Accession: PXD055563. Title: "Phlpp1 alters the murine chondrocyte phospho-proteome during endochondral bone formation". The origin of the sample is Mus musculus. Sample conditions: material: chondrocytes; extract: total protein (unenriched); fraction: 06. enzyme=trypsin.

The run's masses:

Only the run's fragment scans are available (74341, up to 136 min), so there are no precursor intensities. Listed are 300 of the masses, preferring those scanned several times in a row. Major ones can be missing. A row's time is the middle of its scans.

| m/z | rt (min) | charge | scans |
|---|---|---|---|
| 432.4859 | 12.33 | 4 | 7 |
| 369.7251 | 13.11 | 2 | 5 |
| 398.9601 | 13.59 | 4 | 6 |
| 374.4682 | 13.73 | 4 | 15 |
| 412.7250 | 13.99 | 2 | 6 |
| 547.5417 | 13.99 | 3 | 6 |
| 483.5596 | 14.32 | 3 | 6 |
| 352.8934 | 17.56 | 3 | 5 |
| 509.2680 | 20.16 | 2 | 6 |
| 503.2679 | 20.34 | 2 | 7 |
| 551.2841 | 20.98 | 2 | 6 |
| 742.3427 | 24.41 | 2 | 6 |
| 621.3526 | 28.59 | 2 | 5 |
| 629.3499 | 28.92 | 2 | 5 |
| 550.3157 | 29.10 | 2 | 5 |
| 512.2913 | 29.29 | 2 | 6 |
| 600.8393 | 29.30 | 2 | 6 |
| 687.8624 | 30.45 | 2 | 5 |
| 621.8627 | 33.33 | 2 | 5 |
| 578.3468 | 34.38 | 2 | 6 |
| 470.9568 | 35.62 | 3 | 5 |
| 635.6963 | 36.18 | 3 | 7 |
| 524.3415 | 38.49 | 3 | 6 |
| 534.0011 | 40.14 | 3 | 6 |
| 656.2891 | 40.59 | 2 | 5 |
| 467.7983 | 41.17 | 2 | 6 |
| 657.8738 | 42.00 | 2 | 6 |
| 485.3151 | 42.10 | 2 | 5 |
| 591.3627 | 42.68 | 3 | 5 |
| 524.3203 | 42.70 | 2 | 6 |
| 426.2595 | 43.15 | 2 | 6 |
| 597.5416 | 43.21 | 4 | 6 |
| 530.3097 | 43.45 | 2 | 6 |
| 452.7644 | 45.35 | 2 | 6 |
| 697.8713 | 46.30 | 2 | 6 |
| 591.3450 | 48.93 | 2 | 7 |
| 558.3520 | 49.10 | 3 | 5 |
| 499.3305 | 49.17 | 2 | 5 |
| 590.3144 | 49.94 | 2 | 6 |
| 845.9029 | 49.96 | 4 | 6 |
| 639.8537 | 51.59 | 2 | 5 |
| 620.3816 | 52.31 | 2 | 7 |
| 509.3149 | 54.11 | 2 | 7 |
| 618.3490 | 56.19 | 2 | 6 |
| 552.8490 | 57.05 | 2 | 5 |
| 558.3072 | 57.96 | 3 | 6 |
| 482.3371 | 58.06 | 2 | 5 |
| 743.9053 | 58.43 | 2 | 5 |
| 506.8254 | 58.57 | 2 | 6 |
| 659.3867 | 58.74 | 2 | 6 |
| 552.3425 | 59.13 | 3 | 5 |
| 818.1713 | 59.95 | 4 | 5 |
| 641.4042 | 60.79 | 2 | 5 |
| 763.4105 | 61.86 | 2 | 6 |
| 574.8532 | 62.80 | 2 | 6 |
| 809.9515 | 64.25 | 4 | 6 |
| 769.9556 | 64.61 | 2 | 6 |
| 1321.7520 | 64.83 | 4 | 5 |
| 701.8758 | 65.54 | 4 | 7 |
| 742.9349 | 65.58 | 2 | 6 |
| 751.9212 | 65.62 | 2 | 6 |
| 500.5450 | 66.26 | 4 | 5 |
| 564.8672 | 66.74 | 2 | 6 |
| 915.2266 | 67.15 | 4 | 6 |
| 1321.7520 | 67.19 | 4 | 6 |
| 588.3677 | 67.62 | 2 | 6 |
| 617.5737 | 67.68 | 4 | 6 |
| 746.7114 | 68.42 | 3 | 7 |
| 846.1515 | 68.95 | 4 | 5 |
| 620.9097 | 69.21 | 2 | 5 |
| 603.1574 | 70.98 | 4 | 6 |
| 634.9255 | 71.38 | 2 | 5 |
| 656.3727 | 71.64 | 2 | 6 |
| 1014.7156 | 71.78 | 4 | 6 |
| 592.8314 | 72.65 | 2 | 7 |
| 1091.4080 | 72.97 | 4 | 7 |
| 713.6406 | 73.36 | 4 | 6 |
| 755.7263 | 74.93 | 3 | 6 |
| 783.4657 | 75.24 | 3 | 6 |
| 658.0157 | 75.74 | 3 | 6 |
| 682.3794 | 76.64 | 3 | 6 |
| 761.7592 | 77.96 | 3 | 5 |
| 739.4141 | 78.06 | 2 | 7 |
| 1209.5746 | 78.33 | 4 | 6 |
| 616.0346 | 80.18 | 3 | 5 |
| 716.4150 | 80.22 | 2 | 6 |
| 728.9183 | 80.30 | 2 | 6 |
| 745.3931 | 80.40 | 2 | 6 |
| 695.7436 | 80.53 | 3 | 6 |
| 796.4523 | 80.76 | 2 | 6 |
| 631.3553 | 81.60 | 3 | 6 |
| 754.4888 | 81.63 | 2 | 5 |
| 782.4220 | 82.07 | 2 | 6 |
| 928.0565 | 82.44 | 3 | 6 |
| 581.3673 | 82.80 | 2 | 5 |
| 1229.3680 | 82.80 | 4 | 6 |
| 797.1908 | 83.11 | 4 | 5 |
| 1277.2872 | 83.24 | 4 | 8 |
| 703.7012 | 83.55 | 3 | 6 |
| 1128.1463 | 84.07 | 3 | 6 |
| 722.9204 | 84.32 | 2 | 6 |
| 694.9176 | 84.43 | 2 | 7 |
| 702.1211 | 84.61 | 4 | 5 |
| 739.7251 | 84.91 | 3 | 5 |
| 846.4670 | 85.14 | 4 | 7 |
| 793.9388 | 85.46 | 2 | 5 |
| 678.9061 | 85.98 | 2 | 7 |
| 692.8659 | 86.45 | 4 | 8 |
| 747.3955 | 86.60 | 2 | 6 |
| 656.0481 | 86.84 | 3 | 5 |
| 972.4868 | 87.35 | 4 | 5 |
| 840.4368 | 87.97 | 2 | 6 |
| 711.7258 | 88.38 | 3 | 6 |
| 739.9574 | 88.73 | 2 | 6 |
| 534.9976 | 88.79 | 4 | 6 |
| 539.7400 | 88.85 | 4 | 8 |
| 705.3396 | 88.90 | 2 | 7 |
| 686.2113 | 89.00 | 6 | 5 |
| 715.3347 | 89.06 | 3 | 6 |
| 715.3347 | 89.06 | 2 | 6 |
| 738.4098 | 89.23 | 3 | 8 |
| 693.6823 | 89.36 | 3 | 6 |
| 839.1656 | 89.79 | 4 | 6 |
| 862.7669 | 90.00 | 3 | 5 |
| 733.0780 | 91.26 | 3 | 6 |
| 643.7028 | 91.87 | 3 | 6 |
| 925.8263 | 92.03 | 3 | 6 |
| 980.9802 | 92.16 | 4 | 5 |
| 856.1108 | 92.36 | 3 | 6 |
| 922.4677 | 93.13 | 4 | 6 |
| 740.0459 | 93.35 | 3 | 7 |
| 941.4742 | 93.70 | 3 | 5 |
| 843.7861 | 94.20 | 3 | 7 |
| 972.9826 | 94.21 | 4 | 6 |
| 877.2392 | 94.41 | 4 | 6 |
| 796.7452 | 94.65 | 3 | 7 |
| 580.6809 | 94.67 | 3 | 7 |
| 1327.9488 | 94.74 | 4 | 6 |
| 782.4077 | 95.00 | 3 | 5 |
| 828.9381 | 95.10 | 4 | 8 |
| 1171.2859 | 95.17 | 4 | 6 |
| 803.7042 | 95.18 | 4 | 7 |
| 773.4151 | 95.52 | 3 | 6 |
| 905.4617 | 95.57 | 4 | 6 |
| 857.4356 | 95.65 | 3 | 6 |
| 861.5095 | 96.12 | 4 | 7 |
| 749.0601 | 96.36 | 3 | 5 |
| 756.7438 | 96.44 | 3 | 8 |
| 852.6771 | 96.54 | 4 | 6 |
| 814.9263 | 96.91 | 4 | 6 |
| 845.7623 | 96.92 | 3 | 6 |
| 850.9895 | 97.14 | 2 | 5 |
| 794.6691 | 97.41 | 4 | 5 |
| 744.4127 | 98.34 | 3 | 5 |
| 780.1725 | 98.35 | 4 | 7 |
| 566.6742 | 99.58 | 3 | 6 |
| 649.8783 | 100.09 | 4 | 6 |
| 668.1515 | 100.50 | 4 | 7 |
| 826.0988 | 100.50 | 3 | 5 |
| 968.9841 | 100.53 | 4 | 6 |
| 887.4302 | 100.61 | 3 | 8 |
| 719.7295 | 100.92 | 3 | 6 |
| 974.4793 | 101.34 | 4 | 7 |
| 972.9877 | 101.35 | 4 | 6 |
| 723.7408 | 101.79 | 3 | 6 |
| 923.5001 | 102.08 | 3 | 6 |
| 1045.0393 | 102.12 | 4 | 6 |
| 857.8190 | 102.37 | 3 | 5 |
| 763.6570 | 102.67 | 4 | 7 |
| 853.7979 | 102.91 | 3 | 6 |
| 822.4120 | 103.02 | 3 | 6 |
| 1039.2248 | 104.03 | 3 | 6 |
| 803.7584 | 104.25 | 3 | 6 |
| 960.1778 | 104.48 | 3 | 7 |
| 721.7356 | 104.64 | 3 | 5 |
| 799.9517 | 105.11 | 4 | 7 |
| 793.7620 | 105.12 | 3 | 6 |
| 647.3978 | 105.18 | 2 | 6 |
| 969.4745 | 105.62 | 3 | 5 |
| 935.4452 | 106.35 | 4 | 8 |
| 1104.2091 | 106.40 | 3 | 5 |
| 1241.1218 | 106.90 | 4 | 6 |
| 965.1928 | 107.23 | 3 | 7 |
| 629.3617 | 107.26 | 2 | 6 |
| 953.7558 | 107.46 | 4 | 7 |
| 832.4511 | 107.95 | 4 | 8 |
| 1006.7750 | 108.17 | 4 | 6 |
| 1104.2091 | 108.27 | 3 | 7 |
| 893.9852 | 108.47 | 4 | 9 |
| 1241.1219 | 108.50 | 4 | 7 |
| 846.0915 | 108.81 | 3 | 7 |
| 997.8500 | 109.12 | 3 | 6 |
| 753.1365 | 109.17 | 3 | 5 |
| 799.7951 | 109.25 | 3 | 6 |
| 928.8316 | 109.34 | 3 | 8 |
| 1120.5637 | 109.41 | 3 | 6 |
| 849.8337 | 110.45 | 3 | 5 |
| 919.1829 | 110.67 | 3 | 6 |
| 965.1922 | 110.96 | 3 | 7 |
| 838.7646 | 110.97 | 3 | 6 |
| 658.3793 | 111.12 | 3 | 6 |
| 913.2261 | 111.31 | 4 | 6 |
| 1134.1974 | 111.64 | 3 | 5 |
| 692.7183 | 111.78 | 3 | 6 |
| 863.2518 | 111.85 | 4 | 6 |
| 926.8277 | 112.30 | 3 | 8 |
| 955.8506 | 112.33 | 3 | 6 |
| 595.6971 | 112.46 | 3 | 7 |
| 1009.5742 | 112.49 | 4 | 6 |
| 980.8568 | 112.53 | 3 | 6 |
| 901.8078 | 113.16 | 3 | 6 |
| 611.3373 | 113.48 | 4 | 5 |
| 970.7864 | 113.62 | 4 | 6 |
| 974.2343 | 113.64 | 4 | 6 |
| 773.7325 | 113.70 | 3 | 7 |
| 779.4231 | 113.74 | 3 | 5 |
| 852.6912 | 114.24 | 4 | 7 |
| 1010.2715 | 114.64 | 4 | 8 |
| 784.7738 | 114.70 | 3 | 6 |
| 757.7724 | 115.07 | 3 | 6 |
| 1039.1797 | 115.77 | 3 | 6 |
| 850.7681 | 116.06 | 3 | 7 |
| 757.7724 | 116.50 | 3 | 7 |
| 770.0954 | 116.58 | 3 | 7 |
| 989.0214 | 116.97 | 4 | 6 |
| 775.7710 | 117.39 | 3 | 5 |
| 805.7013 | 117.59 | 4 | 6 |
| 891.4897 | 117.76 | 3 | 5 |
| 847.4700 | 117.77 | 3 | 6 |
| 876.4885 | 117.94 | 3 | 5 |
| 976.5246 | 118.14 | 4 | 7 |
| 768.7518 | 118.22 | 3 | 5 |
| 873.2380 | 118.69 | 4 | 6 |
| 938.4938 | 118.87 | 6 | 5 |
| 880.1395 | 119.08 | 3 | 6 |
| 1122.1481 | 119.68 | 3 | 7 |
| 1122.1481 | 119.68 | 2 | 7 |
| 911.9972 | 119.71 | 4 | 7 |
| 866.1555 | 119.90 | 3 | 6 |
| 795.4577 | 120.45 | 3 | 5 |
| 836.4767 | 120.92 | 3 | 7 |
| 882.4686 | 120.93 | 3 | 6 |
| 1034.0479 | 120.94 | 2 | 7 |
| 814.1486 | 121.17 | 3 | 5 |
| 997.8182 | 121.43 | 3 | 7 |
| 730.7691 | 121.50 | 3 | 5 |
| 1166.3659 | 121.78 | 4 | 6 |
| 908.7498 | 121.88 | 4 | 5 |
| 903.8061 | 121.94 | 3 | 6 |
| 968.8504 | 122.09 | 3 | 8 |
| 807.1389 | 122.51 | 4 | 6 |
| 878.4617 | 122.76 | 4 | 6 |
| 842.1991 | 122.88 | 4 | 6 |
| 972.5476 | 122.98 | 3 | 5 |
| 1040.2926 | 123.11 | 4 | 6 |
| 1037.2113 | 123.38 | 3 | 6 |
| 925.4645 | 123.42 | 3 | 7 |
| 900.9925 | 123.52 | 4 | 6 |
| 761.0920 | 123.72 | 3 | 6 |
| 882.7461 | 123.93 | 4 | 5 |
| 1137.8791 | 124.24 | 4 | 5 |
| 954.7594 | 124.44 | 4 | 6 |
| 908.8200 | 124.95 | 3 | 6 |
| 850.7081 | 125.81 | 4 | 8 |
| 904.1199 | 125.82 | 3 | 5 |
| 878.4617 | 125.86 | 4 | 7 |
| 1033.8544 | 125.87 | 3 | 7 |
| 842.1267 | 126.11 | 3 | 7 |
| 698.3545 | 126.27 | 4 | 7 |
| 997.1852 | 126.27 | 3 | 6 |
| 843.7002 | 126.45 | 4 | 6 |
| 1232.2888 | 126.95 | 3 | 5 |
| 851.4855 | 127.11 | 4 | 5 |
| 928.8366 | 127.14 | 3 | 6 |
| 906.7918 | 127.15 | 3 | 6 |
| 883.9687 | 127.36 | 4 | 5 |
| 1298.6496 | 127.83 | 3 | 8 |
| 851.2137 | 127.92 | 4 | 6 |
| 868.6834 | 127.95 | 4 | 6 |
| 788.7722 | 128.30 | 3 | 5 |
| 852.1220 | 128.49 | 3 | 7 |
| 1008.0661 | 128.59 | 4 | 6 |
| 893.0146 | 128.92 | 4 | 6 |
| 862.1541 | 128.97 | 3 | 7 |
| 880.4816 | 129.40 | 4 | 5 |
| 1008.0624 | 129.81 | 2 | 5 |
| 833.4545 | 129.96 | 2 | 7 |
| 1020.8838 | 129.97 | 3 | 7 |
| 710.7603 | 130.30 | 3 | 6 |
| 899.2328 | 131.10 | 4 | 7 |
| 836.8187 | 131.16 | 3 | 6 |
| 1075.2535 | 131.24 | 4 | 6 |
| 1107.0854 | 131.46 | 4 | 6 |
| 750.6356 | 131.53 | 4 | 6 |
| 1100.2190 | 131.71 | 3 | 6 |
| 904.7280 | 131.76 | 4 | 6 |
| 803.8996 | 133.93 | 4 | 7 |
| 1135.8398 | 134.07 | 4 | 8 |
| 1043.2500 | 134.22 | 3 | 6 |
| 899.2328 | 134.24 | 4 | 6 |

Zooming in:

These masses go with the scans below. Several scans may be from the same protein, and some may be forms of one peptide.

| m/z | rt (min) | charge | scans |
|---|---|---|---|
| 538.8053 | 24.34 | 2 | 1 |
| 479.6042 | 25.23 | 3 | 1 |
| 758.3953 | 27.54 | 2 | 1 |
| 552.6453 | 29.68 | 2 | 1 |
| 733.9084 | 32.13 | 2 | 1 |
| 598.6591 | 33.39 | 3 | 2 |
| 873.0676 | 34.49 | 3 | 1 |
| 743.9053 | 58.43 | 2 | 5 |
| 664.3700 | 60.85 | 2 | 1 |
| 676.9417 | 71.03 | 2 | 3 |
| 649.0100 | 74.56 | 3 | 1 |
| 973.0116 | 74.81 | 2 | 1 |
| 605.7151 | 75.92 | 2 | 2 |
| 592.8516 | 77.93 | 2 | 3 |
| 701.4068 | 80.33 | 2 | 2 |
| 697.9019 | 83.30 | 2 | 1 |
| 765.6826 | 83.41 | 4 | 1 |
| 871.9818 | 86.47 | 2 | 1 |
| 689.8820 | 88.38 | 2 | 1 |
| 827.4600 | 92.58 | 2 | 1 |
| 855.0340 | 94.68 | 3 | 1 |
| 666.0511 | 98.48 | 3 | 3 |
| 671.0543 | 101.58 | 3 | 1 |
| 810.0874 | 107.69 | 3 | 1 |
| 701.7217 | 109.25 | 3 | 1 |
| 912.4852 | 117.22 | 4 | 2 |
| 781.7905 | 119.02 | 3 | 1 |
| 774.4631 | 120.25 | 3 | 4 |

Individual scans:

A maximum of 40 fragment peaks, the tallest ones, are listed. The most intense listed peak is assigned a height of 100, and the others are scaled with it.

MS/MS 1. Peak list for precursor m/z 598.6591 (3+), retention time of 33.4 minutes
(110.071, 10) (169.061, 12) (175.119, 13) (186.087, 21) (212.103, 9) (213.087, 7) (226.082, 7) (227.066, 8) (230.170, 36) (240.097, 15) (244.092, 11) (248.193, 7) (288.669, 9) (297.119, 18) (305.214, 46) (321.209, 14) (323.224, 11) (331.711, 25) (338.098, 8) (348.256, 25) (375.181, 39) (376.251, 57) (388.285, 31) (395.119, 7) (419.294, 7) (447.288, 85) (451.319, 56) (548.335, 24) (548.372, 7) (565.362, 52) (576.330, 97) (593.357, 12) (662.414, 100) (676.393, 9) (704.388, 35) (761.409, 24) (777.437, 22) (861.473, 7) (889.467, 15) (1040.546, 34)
Fragment annotation: y_1 +K[TMTpro] = 451.32 | y_2 +N = 565.36 | y_3 +P = 662.41 | y_3²⁺ = 331.71 | y_4 +D = 777.44 | b_1 +[TMTpro]-A = 376.25 | b_2 +A = 447.29 | b_3 +E = 576.33 | b_4 +Q = 704.39 | b_5 +G = 761.41 | b_6 +Q = 889.47 | a_1 = 348.26 | a_2 = 419.29 | a_3 = 548.34 | a_4 = 676.39 | a_6 = 861.47 | int. QG = 186.09 | int. PN = 212.10 | int. DP = 213.09 | int. QD = 244.09 | tag ion = 305.21
Best hit: [TMTpro]-AAEQGQQDPNK[TMTpro]
ID confidence: 0.99
Competing matches: none
Protein: Amyloid beta precursor protein binding family B member 2 (Apbb2, Q9DBR4)

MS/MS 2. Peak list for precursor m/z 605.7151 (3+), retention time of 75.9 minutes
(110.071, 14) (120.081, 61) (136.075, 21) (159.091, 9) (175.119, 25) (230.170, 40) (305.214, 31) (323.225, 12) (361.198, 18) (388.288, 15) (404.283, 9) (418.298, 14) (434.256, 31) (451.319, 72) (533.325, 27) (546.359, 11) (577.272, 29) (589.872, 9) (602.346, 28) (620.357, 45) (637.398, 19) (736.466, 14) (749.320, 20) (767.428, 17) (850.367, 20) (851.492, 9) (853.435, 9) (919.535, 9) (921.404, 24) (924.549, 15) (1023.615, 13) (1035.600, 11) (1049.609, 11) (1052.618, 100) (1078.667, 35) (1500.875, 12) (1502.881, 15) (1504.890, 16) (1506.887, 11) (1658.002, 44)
Fragment annotation: y_1 +K[TMTpro] = 451.32 | y_2 +W = 637.40 | y_3 +V = 736.47 | y_4 +D = 851.49 | b_5²⁺ = 589.87 | imm. W = 159.09 | tag ion = 305.21
Best hit: [TMTpro]-K[TMTpro]NIDVWK[TMTpro]
ID confidence: 0.90
Competing matches: none
Protein: RNA cytosine C(5)-methyltransferase NSUN2 (Nsun2, Q1HFZ0)

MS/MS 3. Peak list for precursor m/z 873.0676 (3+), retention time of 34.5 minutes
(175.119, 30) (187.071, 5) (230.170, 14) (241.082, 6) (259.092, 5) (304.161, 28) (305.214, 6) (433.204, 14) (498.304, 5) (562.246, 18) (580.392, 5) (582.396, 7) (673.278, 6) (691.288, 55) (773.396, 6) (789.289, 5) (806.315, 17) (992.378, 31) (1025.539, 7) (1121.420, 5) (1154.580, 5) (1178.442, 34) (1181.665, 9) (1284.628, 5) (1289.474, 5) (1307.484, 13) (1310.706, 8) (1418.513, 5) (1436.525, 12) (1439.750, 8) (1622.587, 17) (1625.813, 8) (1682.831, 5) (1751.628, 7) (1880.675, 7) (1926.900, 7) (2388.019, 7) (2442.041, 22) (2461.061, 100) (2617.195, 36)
Fragment annotation: y_1 +R = 175.12 | y_2 +E = 304.16 | y_3 +E = 433.20 | y_4 +E = 562.25 | y_5 +E = 691.29 | y_6 +D = 806.32 | y_8 +GE = 992.38 | y_9 +E = 1121.42 | y_10 +G = 1178.44 | y_11 +E = 1307.48 | y_12 +E = 1436.53 | y_14 +GE = 1622.59 | y_15 +E = 1751.63 | y_16 +E = 1880.68 | b_3²⁺ +[TMTpro]-K[TMTpro]EE = 498.30 | b_5 +GE = 1181.67 | b_6 +E = 1310.71 | b_7 +E = 1439.75 | b_9 +GE = 1625.81 | b_10 +G = 1682.83 | b_12 +ED = 1926.90 | y_5-H2O = 673.28 | y_6-NH3 = 789.29 | y_11-H2O = 1289.47 | y_12-H2O = 1418.51 | precursor = 2617.20 | int. EG = 187.07 | int. EE-H2O = 241.08 | int. EE = 259.09 | tag ion = 305.21
Best hit: [TMTpro]-K[TMTpro]EEGEEEGEGEDEEEER
ID confidence: 0.99
Competing matches: none
Protein: Cullin-7 (Cul7, Q8VE73)

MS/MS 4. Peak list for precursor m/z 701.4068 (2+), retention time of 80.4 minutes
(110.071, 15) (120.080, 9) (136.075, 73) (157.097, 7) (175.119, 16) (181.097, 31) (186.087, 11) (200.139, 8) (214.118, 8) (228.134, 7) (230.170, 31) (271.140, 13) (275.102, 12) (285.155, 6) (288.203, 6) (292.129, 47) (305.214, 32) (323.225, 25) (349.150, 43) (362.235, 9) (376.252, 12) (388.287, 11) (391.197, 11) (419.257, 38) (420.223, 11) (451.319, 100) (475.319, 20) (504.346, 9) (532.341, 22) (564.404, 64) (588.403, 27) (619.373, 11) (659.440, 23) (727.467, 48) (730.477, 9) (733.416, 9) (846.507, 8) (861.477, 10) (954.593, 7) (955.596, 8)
Fragment annotation: y_1 +K[TMTpro] = 451.32 | y_2 +I = 564.40 | y_3 +Y = 727.47 | y_5 +NL = 954.59 | b_2 +YQ = 292.13 | b_3 +G = 349.15 | b_2-NH3 = 275.10 | int. GV = 157.10 | int. QG = 186.09 | int. NL-CO = 200.14 | int. VN = 214.12 | int. NL = 228.13 | int. GVN = 271.14 | int. QGV = 285.16 | int. NLY = 391.20 | imm. Y = 136.08 | tag ion = 305.21 | y_5 M+1 = 955.60
Best hit: YQGVNLYIK[TMTpro]
ID confidence: 0.99
Competing matches: none
Protein: Polyadenylate-binding protein (Pabpc4, Q6PHQ9)

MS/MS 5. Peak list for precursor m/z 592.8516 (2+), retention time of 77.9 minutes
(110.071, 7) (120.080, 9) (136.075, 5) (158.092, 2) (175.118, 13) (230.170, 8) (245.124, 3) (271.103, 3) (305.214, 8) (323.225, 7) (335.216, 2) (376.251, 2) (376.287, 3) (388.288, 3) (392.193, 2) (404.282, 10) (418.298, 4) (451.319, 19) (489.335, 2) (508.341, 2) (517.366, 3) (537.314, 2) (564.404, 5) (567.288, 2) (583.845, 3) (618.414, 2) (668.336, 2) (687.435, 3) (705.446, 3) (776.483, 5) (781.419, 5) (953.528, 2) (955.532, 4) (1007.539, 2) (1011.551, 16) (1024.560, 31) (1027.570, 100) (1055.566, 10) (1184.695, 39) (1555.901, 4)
Fragment annotation: y_1 +R = 175.12 | y_5 = 567.29 | y_6 +T = 668.34 | y_7 +L = 781.42 | b_1 +[TMTpro]-V = 404.28 | b_2 +L = 517.37 | b_3 +T = 618.41 | b_4 +S = 705.45 | b_5 +A = 776.48 | y_1-NH3 = 158.09 | y_2-NH3 = 245.12 | y_3-NH3 = 392.19 | b_4-H2O = 687.44 | a_1 = 376.29 | precursor-H2O²⁺ = 583.85 | precursor = 1184.70 | imm. F = 120.08 | tag ion = 305.21
Best hit: [TMTpro]-VLTSAFSR
ID confidence: 0.99
Competing matches: none
Protein: N-terminal kinase-like protein (Scyl1, Q9EQC5)

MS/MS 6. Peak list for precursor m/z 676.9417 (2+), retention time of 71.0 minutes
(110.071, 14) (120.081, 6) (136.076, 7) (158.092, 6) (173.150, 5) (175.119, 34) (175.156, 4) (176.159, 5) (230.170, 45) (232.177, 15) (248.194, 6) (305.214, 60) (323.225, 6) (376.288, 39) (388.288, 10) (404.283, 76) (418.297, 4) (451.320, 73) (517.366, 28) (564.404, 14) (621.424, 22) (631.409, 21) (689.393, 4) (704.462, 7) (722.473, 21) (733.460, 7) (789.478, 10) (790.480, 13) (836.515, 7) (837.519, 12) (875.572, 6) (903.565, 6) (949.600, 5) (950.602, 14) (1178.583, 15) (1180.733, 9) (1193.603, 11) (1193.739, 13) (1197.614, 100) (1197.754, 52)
Fragment annotation: y_1 +K[TMTpro] = 451.32 | y_2 +I = 564.40 | y_3 +G = 621.42 | y_4 +T = 722.47 | y_5 +N = 836.52 | y_6 +I = 949.60 | b_1 +[TMTpro]-V = 404.28 | b_2 +I = 517.37 | b_3 +N = 631.41 | b_5 +TG = 789.48 | y_4-H2O = 704.46 | a_1 = 376.29 | tag ion = 305.21
Best hit: [TMTpro]-VINTGIK[TMTpro]
ID confidence: 0.99
Competing matches: none
Protein: RNA cytosine C(5)-methyltransferase NSUN2 (Nsun2, Q1HFZ0)

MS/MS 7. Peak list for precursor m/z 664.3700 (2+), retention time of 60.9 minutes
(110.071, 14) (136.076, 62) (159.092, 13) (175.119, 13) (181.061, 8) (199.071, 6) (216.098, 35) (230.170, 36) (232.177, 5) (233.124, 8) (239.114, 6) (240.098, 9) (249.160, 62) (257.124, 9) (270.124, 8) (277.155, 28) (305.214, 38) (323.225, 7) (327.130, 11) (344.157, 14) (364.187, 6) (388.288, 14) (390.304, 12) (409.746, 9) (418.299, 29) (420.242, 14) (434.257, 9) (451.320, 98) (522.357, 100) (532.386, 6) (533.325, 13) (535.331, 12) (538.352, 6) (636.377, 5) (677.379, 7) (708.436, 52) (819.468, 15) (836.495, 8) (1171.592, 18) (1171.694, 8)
Fragment annotation: y_1 +K[TMTpro] = 451.32 | y_2 +A = 522.36 | y_3 +W = 708.44 | y_4 +Q = 836.50 | b_2 +YL = 277.16 | b_3 +S = 364.19 | y_4-NH3 = 819.47 | a_2 = 249.16 | int. SQ = 216.10 | int. QQ = 257.12 | int. SQQ = 344.16 | imm. Y = 136.08 | imm. W = 159.09 | tag ion = 305.21
Best hit: YLSQQWAK[TMTpro]
ID confidence: 0.99
Competing matches: none
Protein: General transcription factor IIF subunit 2 (Gtf2f2, Q8R0A0)

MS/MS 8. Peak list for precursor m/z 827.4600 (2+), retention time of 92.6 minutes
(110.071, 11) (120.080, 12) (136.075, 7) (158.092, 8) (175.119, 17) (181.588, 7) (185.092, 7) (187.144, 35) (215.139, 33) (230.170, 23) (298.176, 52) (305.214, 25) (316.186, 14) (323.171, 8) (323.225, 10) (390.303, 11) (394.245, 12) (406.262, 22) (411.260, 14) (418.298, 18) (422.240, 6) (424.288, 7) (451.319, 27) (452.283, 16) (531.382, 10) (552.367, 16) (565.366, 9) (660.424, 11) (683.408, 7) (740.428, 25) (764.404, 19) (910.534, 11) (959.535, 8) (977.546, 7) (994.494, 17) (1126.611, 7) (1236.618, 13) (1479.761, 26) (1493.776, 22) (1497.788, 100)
Fragment annotation: y_1 +R = 175.12 | y_6 = 764.40 | y_8 +TE = 994.49 | y_10 +LE = 1236.62 | b_1 +[TMTpro]-L = 418.30 | b_2 +L = 531.38 | b_3 +E = 660.42 | b_6 +TES = 977.55 | y_1-NH3 = 158.09 | b_6-H2O = 959.54 | a_1 = 390.30 | imm. F = 120.08 | tag ion = 305.21
Best hit: [TMTpro]-LLETESFQLNR
ID confidence: 0.99
Competing matches: none
Protein: Acetyl-CoA carboxylase 1 (Acaca, Q5SWU9)

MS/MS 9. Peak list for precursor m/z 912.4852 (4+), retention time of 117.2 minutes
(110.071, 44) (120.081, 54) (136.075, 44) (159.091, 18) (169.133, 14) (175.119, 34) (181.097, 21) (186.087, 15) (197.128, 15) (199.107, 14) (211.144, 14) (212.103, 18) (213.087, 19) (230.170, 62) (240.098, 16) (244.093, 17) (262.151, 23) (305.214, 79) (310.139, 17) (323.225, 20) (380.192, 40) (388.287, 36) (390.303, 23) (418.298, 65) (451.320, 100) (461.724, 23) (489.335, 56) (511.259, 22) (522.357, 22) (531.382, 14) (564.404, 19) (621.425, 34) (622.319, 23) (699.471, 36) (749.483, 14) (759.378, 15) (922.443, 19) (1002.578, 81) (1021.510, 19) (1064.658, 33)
Fragment annotation: y_1 +K[TMTpro] = 451.32 | y_2 +A = 522.36 | b_3 +[TMTpro]-MAD = 622.32 | b_4 +H = 759.38 | b_4²⁺ = 380.19 | b_5 +Y = 922.44 | b_5²⁺ = 461.72 | b_6 +V = 1021.51 | b_6²⁺ = 511.26 | int. PGG = 212.10 | imm. H = 110.07 | imm. Y = 136.08 | tag ion = 305.21
Best hit: [TMTpro]-MADHYVPVPGGPNNNNYANVELILDIAK[TMTpro]
ID confidence: 0.60
Competing matches: other (0.40)
Protein: Acetyl-CoA carboxylase 1 (Acaca, Q5SWU9), if the peptide is right

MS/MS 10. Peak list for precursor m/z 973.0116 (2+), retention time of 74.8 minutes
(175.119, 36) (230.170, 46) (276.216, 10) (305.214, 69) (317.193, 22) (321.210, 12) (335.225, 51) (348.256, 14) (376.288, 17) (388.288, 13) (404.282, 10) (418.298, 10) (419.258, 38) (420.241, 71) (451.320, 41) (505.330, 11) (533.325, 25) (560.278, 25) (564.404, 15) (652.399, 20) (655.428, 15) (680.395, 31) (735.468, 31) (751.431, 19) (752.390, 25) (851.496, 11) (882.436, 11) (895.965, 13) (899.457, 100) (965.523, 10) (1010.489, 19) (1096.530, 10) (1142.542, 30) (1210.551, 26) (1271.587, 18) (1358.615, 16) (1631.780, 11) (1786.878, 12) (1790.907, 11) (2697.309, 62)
Fragment annotation: y_1 +K[TMTpro] = 451.32 | y_2 +L = 564.40 | y_4 +GN = 735.47 | y_6 +DD = 965.52 | b_1 +[TMTpro]-N = 419.26 | b_4 +FGE = 752.39 | b_8 = 1210.55 | tag ion = 305.21
Best hit: [TMTpro]-NFGEEVDDGNLK[TMTpro]
ID confidence: 0.99
Competing matches: none
Protein: Polyadenylate-binding protein (Pabpc4, Q6PHQ9)

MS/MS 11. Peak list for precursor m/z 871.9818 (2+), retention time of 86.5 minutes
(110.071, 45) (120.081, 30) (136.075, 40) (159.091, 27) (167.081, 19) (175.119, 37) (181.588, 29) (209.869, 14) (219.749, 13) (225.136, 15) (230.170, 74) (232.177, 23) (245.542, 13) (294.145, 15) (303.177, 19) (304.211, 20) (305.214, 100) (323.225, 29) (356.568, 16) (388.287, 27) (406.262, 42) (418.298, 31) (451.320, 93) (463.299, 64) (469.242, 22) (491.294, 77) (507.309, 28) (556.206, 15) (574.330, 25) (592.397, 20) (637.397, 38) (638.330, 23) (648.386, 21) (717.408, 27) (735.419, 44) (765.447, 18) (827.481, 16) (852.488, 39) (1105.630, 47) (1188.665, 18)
Fragment annotation: y_1 +K[TMTpro] = 451.32 | y_2 +W = 637.40 | y_4 +SQ = 852.49 | y_7 +PGV = 1105.63 | b_1 +[TMTpro]-W = 491.29 | b_2 +M[Oxidation] = 638.33 | y_8-CH4SO = 1188.67 | b_2-CH4SO = 574.33 | a_1 = 463.30 | int. PGVSQ = 469.24 | imm. W = 159.09 | tag ion = 305.21
Best hit: [TMTpro]-WM[Oxidation]PGVSQWK[TMTpro]
ID confidence: 0.99
Competing matches: none
Protein: RNA cytosine C(5)-methyltransferase NSUN2 (Nsun2, Q1HFZ0)

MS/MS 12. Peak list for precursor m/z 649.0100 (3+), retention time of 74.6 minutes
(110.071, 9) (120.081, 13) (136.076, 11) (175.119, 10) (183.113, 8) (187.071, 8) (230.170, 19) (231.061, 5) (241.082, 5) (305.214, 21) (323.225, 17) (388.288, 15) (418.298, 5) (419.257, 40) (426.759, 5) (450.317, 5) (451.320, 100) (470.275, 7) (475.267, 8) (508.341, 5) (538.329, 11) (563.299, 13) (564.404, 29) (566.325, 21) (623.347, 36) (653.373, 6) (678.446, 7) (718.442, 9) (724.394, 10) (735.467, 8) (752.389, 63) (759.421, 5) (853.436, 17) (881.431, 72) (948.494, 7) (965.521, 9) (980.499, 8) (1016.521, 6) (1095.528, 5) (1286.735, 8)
Same neutral mass as scan 10, in a different charge state and at about the same time. Recurring here: that scan's b_1, b_4, y_1, y_2, y_4 and y_6.
Fragment annotation: y_1 +K[TMTpro] = 451.32 | y_2 +L = 564.40 | y_3 +N = 678.45 | y_4 +G = 735.47 | y_6 +DD = 965.52 | b_1 +[TMTpro]-N = 419.26 | b_2 +F = 566.33 | b_3 +G = 623.35 | b_4 +E = 752.39 | b_5 +E = 881.43 | b_6 +V = 980.50 | b_7 +D = 1095.53 | y_4-NH3 = 718.44 | y_6-NH3 = 948.49 | a_2 = 538.33 | a_4 = 724.39 | a_5 = 853.44 | int. GE = 187.07 | int. DD = 231.06 | imm. F = 120.08 | tag ion = 305.21
Best hit: [TMTpro]-NFGEEVDDGNLK[TMTpro]
ID confidence: 0.99
Competing matches: none
Protein: Polyadenylate-binding protein (Pabpc4, Q6PHQ9)

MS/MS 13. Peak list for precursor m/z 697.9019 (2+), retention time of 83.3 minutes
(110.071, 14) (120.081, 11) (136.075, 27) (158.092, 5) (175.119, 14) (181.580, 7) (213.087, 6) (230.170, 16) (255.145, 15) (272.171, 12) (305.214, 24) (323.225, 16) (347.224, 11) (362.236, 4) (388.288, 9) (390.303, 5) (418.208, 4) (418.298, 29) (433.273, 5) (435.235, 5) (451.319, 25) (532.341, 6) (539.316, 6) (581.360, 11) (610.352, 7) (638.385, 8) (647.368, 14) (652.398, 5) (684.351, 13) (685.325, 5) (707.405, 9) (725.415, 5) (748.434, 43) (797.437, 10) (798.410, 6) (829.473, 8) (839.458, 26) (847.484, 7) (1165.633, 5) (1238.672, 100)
Fragment annotation: y_1 +R = 175.12 | y_2 +P = 272.17 | y_3 +Y = 435.24 | y_6 +LSL = 748.43 | b_1 +[TMTpro]-G = 362.24 | b_2 +A = 433.27 | b_3 +V = 532.34 | b_4 +D = 647.37 | b_6 +LS = 847.48 | y_1-NH3 = 158.09 | y_2-NH3 = 255.15 | y_3-NH3 = 418.21 | b_6-H2O = 829.47 | imm. Y = 136.08 | tag ion = 305.21
Best hit: [TMTpro]-GAVDLSLYPR
ID confidence: 0.99
Competing matches: none
Protein: Menin (Men1, O88559)

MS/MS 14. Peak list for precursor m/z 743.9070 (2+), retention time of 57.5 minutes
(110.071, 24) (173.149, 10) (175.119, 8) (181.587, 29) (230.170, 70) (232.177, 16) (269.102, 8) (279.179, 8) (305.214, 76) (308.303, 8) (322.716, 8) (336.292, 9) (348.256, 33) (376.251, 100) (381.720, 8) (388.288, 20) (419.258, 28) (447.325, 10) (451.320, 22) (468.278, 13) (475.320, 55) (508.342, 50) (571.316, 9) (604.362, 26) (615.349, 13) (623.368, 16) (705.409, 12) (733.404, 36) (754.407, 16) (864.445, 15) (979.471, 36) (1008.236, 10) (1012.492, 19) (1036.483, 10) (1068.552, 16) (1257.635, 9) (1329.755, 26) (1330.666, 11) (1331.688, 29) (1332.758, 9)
Fragment annotation: y_1 +K[TMTpro] = 451.32 | y_2 +G = 508.34 | y_3 +N[Deamidated] = 623.37 | y_4 +M = 754.41 | y_6 +EE = 1012.49 | b_1 +[TMTpro]-A = 376.25 | b_2 +V = 475.32 | b_3 +E = 604.36 | b_4 +E = 733.40 | b_5 +M = 864.45 | b_6 +N[Deamidated] = 979.47 | a_1 = 348.26 | a_2 = 447.33 | a_4 = 705.41 | tag ion = 305.21
Best hit: [TMTpro]-AVEEMN[Deamidated]GK[TMTpro]
ID confidence: 0.99
Competing matches: none
Protein: Polyadenylate-binding protein (Pabpc4, Q6PHQ9)

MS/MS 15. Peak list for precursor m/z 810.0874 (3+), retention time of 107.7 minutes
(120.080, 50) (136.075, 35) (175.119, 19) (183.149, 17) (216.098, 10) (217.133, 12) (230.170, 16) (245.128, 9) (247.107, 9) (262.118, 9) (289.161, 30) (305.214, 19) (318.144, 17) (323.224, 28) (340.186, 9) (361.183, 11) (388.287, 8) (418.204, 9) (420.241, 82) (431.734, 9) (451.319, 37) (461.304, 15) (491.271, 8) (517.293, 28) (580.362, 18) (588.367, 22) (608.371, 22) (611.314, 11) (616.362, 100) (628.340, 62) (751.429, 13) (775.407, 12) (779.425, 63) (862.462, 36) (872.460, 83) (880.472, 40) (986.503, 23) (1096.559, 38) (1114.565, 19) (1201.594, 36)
Fragment annotation: y_1 +R = 175.12 | y_2 +N = 289.16 | y_3 +E = 418.20 | y_5 +PI = 628.34 | y_6 +F = 775.41 | y_7 +P = 872.46 | y_8 +N = 986.50 | y_10 +SQ = 1201.59 | b_1 +[TMTpro]-D = 420.24 | b_2 +P = 517.29 | b_3 +V = 616.36 | b_4 +Y = 779.43 | b_5 +T = 880.47 | b_7 +FS = 1114.57 | y_5-NH3 = 611.31 | b_5-H2O = 862.46 | b_7-H2O = 1096.56 | a_3 = 588.37 | a_4 = 751.43 | int. SQ = 216.10 | int. PF-CO = 217.13 | int. PF = 245.13 | int. PIE = 340.19 | imm. F = 120.08 | imm. Y = 136.08 | tag ion = 305.21
Best hit: [TMTpro]-DPVYTFSISQNPFPIENR
ID confidence: 0.99
Competing matches: none
Protein: Nuclear protein localization protein 4 homolog (Nploc4, P60670)

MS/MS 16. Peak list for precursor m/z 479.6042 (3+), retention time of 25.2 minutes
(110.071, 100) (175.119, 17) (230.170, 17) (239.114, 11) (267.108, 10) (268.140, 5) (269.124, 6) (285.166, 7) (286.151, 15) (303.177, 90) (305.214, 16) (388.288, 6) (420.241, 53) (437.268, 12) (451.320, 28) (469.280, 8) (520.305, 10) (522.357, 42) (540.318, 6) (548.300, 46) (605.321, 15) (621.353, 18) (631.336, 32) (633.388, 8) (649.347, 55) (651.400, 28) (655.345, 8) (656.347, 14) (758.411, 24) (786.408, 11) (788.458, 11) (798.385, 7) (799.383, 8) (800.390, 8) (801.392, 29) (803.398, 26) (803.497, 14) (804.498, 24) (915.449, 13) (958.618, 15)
Fragment annotation: y_1 +K[TMTpro] = 451.32 | y_2 +A = 522.36 | y_3 +E = 651.40 | y_4 +H = 788.46 | b_1 +[TMTpro]-D = 420.24 | b_2 +Q = 548.30 | b_3 +T = 649.35 | b_4 +H = 786.41 | b_5 +E = 915.45 | y_3-H2O = 633.39 | b_3-H2O = 631.34 | a_2 = 520.31 | a_3 = 621.35 | a_4 = 758.41 | int. TH = 239.11 | int. HE = 267.11 | imm. H = 110.07 | tag ion = 305.21
Best hit: [TMTpro]-DQTHEAK[TMTpro]
ID confidence: 0.99
Competing matches: none
Protein: THO complex subunit 5 homolog (Thoc5, Q8BKT7)

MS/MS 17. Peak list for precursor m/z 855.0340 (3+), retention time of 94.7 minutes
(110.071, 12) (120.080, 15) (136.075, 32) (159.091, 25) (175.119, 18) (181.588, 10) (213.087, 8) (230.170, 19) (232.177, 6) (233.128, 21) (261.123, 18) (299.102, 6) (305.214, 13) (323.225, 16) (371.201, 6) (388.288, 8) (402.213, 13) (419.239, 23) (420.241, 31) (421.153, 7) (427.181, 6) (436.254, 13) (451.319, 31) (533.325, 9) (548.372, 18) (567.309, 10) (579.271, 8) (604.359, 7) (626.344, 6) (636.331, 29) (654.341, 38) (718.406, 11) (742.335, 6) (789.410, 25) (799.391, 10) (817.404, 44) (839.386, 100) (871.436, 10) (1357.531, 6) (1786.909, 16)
Fragment annotation: y_1 +R = 175.12 | y_3 +PF = 419.24 | y_4 +C[Carbamidomethyl] = 579.27 | y_5 +Y = 742.34 | y_6 +P = 839.39 | y_10 = 1357.53 | b_1 +[TMTpro]-D = 420.24 | b_2 +F = 567.31 | b_3 +S = 654.34 | b_4 +Y = 817.40 | y_3-NH3 = 402.21 | b_3-H2O = 636.33 | b_4-H2O = 799.39 | a_3 = 626.34 | a_4 = 789.41 | int. DP = 213.09 | int. YP-CO = 233.13 | int. YP = 261.12 | int. PYC[Carbamidomethyl] = 421.15 | imm. F = 120.08 | imm. Y = 136.08 | tag ion = 305.21
Best hit: [TMTpro]-DFSYPYENEC[Carbamidomethyl]DPYC[Carbamidomethyl]PFR
ID confidence: 0.99
Competing matches: none
Protein: Cysteine-rich secretory protein LCCL domain-containing 1 (Crispld1, Q8CGD2)

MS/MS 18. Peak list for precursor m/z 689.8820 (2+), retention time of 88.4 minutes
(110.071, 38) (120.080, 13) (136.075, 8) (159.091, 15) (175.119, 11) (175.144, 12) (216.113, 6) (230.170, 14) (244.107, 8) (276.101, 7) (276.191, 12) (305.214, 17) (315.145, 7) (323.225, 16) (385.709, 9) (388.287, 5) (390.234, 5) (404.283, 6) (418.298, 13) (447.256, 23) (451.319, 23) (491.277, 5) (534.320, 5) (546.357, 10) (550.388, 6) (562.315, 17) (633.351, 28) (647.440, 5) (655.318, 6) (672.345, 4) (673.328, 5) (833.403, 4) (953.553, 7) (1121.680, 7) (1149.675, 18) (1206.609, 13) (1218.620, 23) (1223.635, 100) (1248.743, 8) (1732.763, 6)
Fragment annotation: y_1 +R = 175.12 | y_6 = 833.40 | b_1 +[TMTpro]-L = 418.30 | b_2 +Q = 546.36 | imm. W = 159.09 | tag ion = 305.21
Best hit: [TMTpro]-LQWTWQGR
ID confidence: 0.90
Competing matches: none
Protein: Cullin-7 (Cul7, Q8VE73)

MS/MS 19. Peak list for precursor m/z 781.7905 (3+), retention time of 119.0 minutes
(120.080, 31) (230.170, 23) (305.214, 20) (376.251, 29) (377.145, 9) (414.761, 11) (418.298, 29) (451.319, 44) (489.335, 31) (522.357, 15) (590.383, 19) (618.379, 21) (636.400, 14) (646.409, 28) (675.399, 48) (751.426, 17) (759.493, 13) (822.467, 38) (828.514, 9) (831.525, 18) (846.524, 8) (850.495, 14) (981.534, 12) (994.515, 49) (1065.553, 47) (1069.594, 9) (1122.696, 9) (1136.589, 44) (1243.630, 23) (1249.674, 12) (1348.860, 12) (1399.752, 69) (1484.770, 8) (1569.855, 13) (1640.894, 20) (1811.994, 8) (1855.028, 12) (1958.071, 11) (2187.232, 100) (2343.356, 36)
Fragment annotation: y_1 +K[TMTpro] = 451.32 | y_9 = 1399.75 | y_11 +GI = 1569.86 | y_12 +A = 1640.89 | y_14 +TI = 1855.03 | b_1 +[TMTpro]-A = 376.25 | b_2 +I = 489.34 | b_3 +T = 590.38 | b_6 +IAG = 831.53 | y_6-H2O = 1069.59 | precursor = 2343.36 | tag ion = 305.21
Best hit: [TMTpro]-AITIAGIPQSIIEC[Carbamidomethyl]VK[TMTpro], carrying a sodium ion in place of a proton (+21.982 Da) at an undetermined site
ID confidence: 0.90
Competing matches: none
Protein: Poly(rC)-binding protein 2 (Pcbp2, Q61990)

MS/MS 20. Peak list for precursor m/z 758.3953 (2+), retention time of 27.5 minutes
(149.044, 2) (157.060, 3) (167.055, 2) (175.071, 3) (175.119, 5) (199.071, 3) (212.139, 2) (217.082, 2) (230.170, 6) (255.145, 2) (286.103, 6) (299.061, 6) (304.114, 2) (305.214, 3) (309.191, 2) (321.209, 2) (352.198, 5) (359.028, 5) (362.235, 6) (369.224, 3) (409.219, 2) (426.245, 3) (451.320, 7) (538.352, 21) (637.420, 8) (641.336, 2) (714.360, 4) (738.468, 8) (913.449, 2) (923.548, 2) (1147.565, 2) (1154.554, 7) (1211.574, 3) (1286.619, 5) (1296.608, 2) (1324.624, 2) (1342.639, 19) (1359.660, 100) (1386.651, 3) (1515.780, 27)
Fragment annotation: y_1 +R = 175.12 | y_3 +PP = 369.22 | y_4 +G = 426.25 | y_7 +AGS = 641.34 | y_10 +GQS = 913.45 | y_13 +PGS = 1154.55 | b_1 +[TMTpro]-G = 362.24 | b_11 = 1147.57 | y_2-NH3 = 255.15 | y_3-NH3 = 352.20 | y_4-NH3 = 409.22 | precursor = 1515.78 | tag ion = 305.21
Best hit: [TMTpro]-GPGSGQSAGSGPPR
ID confidence: 0.90
Competing matches: none
Protein: Menin (Men1, O88559)

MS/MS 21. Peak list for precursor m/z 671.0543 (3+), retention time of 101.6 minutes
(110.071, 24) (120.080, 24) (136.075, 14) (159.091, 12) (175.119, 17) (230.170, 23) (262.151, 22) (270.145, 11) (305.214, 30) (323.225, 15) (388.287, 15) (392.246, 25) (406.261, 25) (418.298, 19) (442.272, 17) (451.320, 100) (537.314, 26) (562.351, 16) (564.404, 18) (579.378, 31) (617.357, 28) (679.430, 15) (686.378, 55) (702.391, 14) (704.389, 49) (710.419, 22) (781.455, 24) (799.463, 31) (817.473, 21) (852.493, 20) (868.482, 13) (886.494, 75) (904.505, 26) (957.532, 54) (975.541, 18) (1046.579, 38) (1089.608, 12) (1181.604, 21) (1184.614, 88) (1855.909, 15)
Fragment annotation: y_1 +K[TMTpro] = 451.32 | y_2 +Q = 579.38 | y_3 +M = 710.42 | y_4 +A = 781.46 | y_5 +A = 852.49 | b_1 +[TMTpro]-S = 392.25 | b_3 +PQ = 617.36 | b_4 +S = 704.39 | b_5 +L = 817.47 | b_6 +S = 904.51 | b_7 +A = 975.54 | b_8 +A = 1046.58 | y_2-NH3 = 562.35 | b_4-H2O = 686.38 | b_5-H2O = 799.46 | b_6-H2O = 886.49 | b_7-H2O = 957.53 | tag ion = 305.21
Best hit: [TMTpro]-SPQSLSAAIAAMQK[TMTpro]
ID confidence: 0.99
Competing matches: none
Protein: Matrix metalloproteinase-14 (Mmp14, P53690)

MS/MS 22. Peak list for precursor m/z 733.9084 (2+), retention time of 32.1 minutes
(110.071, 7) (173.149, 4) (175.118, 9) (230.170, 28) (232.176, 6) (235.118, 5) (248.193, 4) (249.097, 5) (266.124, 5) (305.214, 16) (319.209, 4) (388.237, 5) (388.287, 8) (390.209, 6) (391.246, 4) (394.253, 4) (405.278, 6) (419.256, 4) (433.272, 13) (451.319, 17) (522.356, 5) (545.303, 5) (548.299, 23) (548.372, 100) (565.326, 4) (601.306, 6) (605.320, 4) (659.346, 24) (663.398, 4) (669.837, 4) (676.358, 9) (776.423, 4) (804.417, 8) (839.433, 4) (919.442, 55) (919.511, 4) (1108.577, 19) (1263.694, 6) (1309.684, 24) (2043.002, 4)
Fragment annotation: y_1 +K[TMTpro] = 451.32 | y_2 +P = 548.37 | y_3 +D = 663.40 | y_5 +QQ = 919.51 | b_1 +[TMTpro]-Q = 433.27 | b_2 +D = 548.30 | b_3 +Q = 676.36 | b_4 +Q = 804.42 | b_5 +D = 919.44 | a_1 = 405.28 | a_4 = 776.42 | tag ion = 305.21
Best hit: [TMTpro]-QDQQDPK[TMTpro]
ID confidence: 0.99
Competing matches: none
Protein: Protein PRRC2B (Prrc2b, Q7TPM1)

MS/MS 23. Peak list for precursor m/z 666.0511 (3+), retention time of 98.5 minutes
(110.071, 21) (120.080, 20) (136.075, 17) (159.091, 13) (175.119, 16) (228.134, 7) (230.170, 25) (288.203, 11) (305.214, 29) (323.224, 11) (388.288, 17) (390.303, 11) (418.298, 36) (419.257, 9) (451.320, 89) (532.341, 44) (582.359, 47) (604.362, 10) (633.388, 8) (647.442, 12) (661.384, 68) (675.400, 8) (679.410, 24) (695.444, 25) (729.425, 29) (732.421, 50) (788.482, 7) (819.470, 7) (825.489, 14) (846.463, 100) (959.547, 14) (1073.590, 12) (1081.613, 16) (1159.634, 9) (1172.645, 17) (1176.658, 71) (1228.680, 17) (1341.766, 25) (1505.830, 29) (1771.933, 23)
Fragment annotation: y_1 +K[TMTpro] = 451.32 | y_2 +M = 582.36 | y_3 +L = 695.44 | b_1 +[TMTpro]-L = 418.30 | b_2 +N = 532.34 | b_3 +E = 661.38 | b_4 +A = 732.42 | b_5 +N = 846.46 | b_6 +L = 959.55 | b_7 +N = 1073.59 | a_1 = 390.30 | a_3 = 633.39 | int. NL = 228.13 | tag ion = 305.21
Best hit: [TMTpro]-LNEANLNVELMK[TMTpro]
ID confidence: 0.99
Competing matches: none
Protein: N-terminal kinase-like protein (Scyl1, Q9EQC5)

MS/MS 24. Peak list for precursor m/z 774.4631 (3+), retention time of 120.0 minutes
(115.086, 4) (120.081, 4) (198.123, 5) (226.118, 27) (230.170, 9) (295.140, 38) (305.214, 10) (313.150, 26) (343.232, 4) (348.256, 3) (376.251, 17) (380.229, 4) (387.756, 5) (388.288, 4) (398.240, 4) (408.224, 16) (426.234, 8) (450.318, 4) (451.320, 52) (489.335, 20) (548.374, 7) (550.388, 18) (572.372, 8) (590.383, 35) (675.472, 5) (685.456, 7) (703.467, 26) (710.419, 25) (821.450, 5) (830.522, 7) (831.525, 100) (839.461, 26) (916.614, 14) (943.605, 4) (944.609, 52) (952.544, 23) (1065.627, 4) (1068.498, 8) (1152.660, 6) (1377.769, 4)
Compared with scan 19, the neutral mass is about 21.98 Da lighter. Recurring here: that scan's b_1, b_2, b_3, b_6 and y_1. Shifted by that mass: scan 19's y_9 to 1377.77.
Fragment annotation: y_1 +K[TMTpro] = 451.32 | y_2 +V = 550.39 | y_3 +C[Carbamidomethyl] = 710.42 | y_4 +E = 839.46 | y_5 +I = 952.54 | y_6 +I = 1065.63 | y_7 +S = 1152.66 | y_9 +PQ = 1377.77 | b_1 +[TMTpro]-A = 376.25 | b_2 +I = 489.34 | b_3 +T = 590.38 | b_4 +I = 703.47 | b_6 +AG = 831.53 | b_7 +I = 944.61 | y_4-H2O = 821.45 | b_3-H2O = 572.37 | b_4-H2O = 685.46 | a_1 = 348.26 | a_4 = 675.47 | a_7 = 916.61 | int. PQ-CO = 198.12 | int. PQ = 226.12 | int. PQS-H2O = 295.14 | int. PQS = 313.15 | int. IPQS = 426.23 | tag ion = 305.21
Best hit: [TMTpro]-AITIAGIPQSIIEC[Carbamidomethyl]VK[TMTpro]
ID confidence: 0.99
Competing matches: none
Protein: Poly(rC)-binding protein 2 (Pcbp2, Q61990)

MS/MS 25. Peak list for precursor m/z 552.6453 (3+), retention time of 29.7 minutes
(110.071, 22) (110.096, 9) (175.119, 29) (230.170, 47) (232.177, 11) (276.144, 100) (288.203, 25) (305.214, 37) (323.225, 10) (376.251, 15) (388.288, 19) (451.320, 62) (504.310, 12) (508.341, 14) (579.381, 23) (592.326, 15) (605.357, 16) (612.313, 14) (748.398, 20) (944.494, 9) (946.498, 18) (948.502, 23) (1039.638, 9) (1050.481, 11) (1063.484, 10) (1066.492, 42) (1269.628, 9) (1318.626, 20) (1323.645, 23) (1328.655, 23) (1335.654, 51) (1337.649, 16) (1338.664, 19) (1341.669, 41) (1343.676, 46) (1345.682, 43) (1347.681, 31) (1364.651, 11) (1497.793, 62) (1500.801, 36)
Fragment annotation: y_1 +K[TMTpro] = 451.32 | b_1 +[TMTpro]-A = 376.25 | b_3 +SE = 592.33 | tag ion = 305.21
Best hit: [TMTpro]-ASEQEEARK[TMTpro]
ID confidence: 0.90
Competing matches: none
Protein: Protein PRRC2B (Prrc2b, Q7TPM1)

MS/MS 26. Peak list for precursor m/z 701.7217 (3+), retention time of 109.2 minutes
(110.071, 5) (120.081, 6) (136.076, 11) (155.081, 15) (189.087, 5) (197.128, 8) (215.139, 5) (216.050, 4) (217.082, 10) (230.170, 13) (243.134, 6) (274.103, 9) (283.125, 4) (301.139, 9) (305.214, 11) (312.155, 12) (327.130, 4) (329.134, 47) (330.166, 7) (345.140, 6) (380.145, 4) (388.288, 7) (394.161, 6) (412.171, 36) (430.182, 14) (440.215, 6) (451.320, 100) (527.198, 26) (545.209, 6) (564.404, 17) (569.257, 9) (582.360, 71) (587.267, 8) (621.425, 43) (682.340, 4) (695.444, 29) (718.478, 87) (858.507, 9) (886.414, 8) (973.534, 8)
Fragment annotation: y_1 +K[TMTpro] = 451.32 | y_2 +L = 564.40 | y_3 +G = 621.43 | y_4 +P = 718.48 | b_2 +SE = 217.08 | b_3 +G = 274.10 | b_4 +A = 345.14 | b_6 +LE = 587.27 | b_9 +LAD = 886.41 | b_4-H2O = 327.13 | b_5-H2O = 440.22 | b_6-H2O = 569.26 | b_7-H2O = 682.34 | a_2 = 189.09 | int. PG = 155.08 | int. LE-CO = 215.14 | int. LE = 243.13 | tag ion = 305.21
Best hit: SEGALELADVSAELPGLK[TMTpro]
ID confidence: 0.99
Competing matches: none
Protein: RNA cytosine C(5)-methyltransferase NSUN2 (Nsun2, Q1HFZ0)

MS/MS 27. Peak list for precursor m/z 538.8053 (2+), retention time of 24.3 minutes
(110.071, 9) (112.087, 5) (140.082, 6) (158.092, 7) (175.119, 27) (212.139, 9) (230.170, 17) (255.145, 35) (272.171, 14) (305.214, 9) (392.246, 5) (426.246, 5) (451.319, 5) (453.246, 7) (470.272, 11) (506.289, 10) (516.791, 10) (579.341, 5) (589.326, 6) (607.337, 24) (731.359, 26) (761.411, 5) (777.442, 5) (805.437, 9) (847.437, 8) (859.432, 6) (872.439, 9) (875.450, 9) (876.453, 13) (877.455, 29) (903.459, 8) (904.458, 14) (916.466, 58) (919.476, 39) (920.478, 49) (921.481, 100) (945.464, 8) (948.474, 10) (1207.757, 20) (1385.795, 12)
Fragment annotation: y_1 +R = 175.12 | y_2 +P = 272.17 | y_4 +PT = 470.27 | b_1 +[TMTpro]-S = 392.25 | b_2 +N = 506.29 | b_3 +T = 607.34 | b_5 +PT = 805.44 | y_1-NH3 = 158.09 | y_2-NH3 = 255.15 | y_4-NH3 = 453.25 | b_3-H2O = 589.33 | a_3 = 579.34 | a_5 = 777.44 | imm. R-NH3 = 112.09 | tag ion = 305.21
Best hit: [TMTpro]-SNTPTPR
ID confidence: 0.98
Competing matches: none
Protein: Transducin-like enhancer protein 3 (Tle3, Q08122) (or a close relative)

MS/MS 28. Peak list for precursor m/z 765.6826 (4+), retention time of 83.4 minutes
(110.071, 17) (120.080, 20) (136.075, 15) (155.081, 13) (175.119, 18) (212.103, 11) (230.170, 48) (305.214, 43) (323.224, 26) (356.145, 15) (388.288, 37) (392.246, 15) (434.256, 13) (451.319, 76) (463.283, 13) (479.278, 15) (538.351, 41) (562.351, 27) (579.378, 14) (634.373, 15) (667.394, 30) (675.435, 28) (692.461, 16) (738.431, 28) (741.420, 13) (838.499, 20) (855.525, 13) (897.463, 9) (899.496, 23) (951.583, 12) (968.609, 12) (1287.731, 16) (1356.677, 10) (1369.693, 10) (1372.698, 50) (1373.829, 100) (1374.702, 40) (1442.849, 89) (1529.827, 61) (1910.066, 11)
Fragment annotation: y_1 +K[TMTpro] = 451.32 | y_2 +S = 538.35 | y_3 +E = 667.39 | y_4 +A = 738.43 | b_1 +[TMTpro]-S = 392.25 | b_2 +S = 479.28 | b_6 = 897.46 | b_8 +LK[TMTpro] = 1442.85 | b_11²⁺ +PEE = 899.50 | int. GPG = 212.10 | int. PEE = 356.15 | imm. Y = 136.08 | tag ion = 305.21
Best hit: [TMTpro]-SSPYGTLK[TMTpro]PEEISGPGLAESK[TMTpro]
ID confidence: 0.90
Competing matches: none
Protein: Protein PRRC2B (Prrc2b, Q7TPM1)

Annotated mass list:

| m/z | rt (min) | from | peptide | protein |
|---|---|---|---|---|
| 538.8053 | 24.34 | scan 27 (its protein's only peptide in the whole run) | [TMTpro]-SNTPTPR | Tle3 (or a close relative) (rests on one peptide) |
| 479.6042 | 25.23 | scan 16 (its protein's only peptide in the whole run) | [TMTpro]-DQTHEAK[TMTpro] | Thoc5 (rests on one peptide) |
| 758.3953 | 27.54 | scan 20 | [TMTpro]-GPGSGQSAGSGPPR | Men1 |
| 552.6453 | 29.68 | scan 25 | [TMTpro]-ASEQEEARK[TMTpro] | Prrc2b |
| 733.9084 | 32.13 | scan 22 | [TMTpro]-QDQQDPK[TMTpro] | Prrc2b |
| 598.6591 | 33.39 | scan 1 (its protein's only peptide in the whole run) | [TMTpro]-AAEQGQQDPNK[TMTpro] | Apbb2 (rests on one peptide) |
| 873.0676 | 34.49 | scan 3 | [TMTpro]-K[TMTpro]EEGEEEGEGEDEEEER | Cul7 |
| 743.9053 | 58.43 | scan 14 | [TMTpro]-AVEEMN[Deamidated]GK[TMTpro] | Pabpc4 |
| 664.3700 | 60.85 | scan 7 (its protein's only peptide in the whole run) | YLSQQWAK[TMTpro] | Gtf2f2 (rests on one peptide) |
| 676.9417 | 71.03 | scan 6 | [TMTpro]-VINTGIK[TMTpro] | Nsun2 |
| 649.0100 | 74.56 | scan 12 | [TMTpro]-NFGEEVDDGNLK[TMTpro] | Pabpc4 |
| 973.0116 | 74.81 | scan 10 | [TMTpro]-NFGEEVDDGNLK[TMTpro] | Pabpc4 |
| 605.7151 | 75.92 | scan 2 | [TMTpro]-K[TMTpro]NIDVWK[TMTpro] | Nsun2 |
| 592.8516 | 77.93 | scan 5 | [TMTpro]-VLTSAFSR | Scyl1 |
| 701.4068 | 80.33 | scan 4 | YQGVNLYIK[TMTpro] | Pabpc4 |
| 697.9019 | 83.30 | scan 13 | [TMTpro]-GAVDLSLYPR | Men1 |
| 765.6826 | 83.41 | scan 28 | [TMTpro]-SSPYGTLK[TMTpro]PEEISGPGLAESK[TMTpro] | Prrc2b |
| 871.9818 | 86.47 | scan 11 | [TMTpro]-WM[Oxidation]PGVSQWK[TMTpro] | Nsun2 |
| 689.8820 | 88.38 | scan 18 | [TMTpro]-LQWTWQGR | Cul7 |
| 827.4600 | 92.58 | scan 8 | [TMTpro]-LLETESFQLNR | Acaca |
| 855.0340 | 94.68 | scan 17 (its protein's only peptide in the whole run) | [TMTpro]-DFSYPYENEC[Carbamidomethyl]DPYC[Carbamidomethyl]PFR | Crispld1 (rests on one peptide) |
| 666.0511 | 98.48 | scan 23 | [TMTpro]-LNEANLNVELMK[TMTpro] | Scyl1 |
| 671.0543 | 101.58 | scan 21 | [TMTpro]-SPQSLSAAIAAMQK[TMTpro] | Mmp14 |
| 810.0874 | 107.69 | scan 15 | [TMTpro]-DPVYTFSISQNPFPIENR | Nploc4 |
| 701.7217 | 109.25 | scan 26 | SEGALELADVSAELPGLK[TMTpro] | Nsun2 |
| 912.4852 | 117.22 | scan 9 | [TMTpro]-MADHYVPVPGGPNNNNYANVELILDIAK[TMTpro] (uncertain) | Acaca, if the peptide is right |
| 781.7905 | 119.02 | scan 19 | [TMTpro]-AITIAGIPQSIIEC[Carbamidomethyl]VK[TMTpro] + a sodium ion in place of a proton (+21.982 Da) (site open) | Pcbp2 |
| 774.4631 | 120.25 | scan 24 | [TMTpro]-AITIAGIPQSIIEC[Carbamidomethyl]VK[TMTpro] | Pcbp2 |

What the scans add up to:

- Scans 2, 6, 11 and 26: 4 peptides of RNA cytosine C(5)-methyltransferase NSUN2 (Nsun2, Q1HFZ0). These scans cover residues 279-285, 339-365 and 579-585 of its 757 residues.
- Scans 3 and 18: 2 peptides of Cullin-7 (Cul7, Q8VE73). These scans cover residues 1355-1371 and 1437-1444 of its 1689 residues.
- Scans 4, 10, 12 and 14: 3 peptides of Polyadenylate-binding protein (Pabpc4, Q6PHQ9). These scans cover residues 197-208, 247-254 and 291-299 of its 660 residues.
- Scans 5 and 23: 2 peptides of N-terminal kinase-like protein (Scyl1, Q9EQC5). These scans cover residues 419-430 and 467-474 of its 806 residues.
- Scans 13 and 20: 2 peptides of Menin (Men1, O88559). These scans cover residues 99-108 and 503-516 of its 611 residues.
- Scans 22, 25 and 28: 3 peptides of Protein PRRC2B (Prrc2b, Q7TPM1). These scans cover residues 91-97, 839-847 and 1006-1026 of its 1486 residues.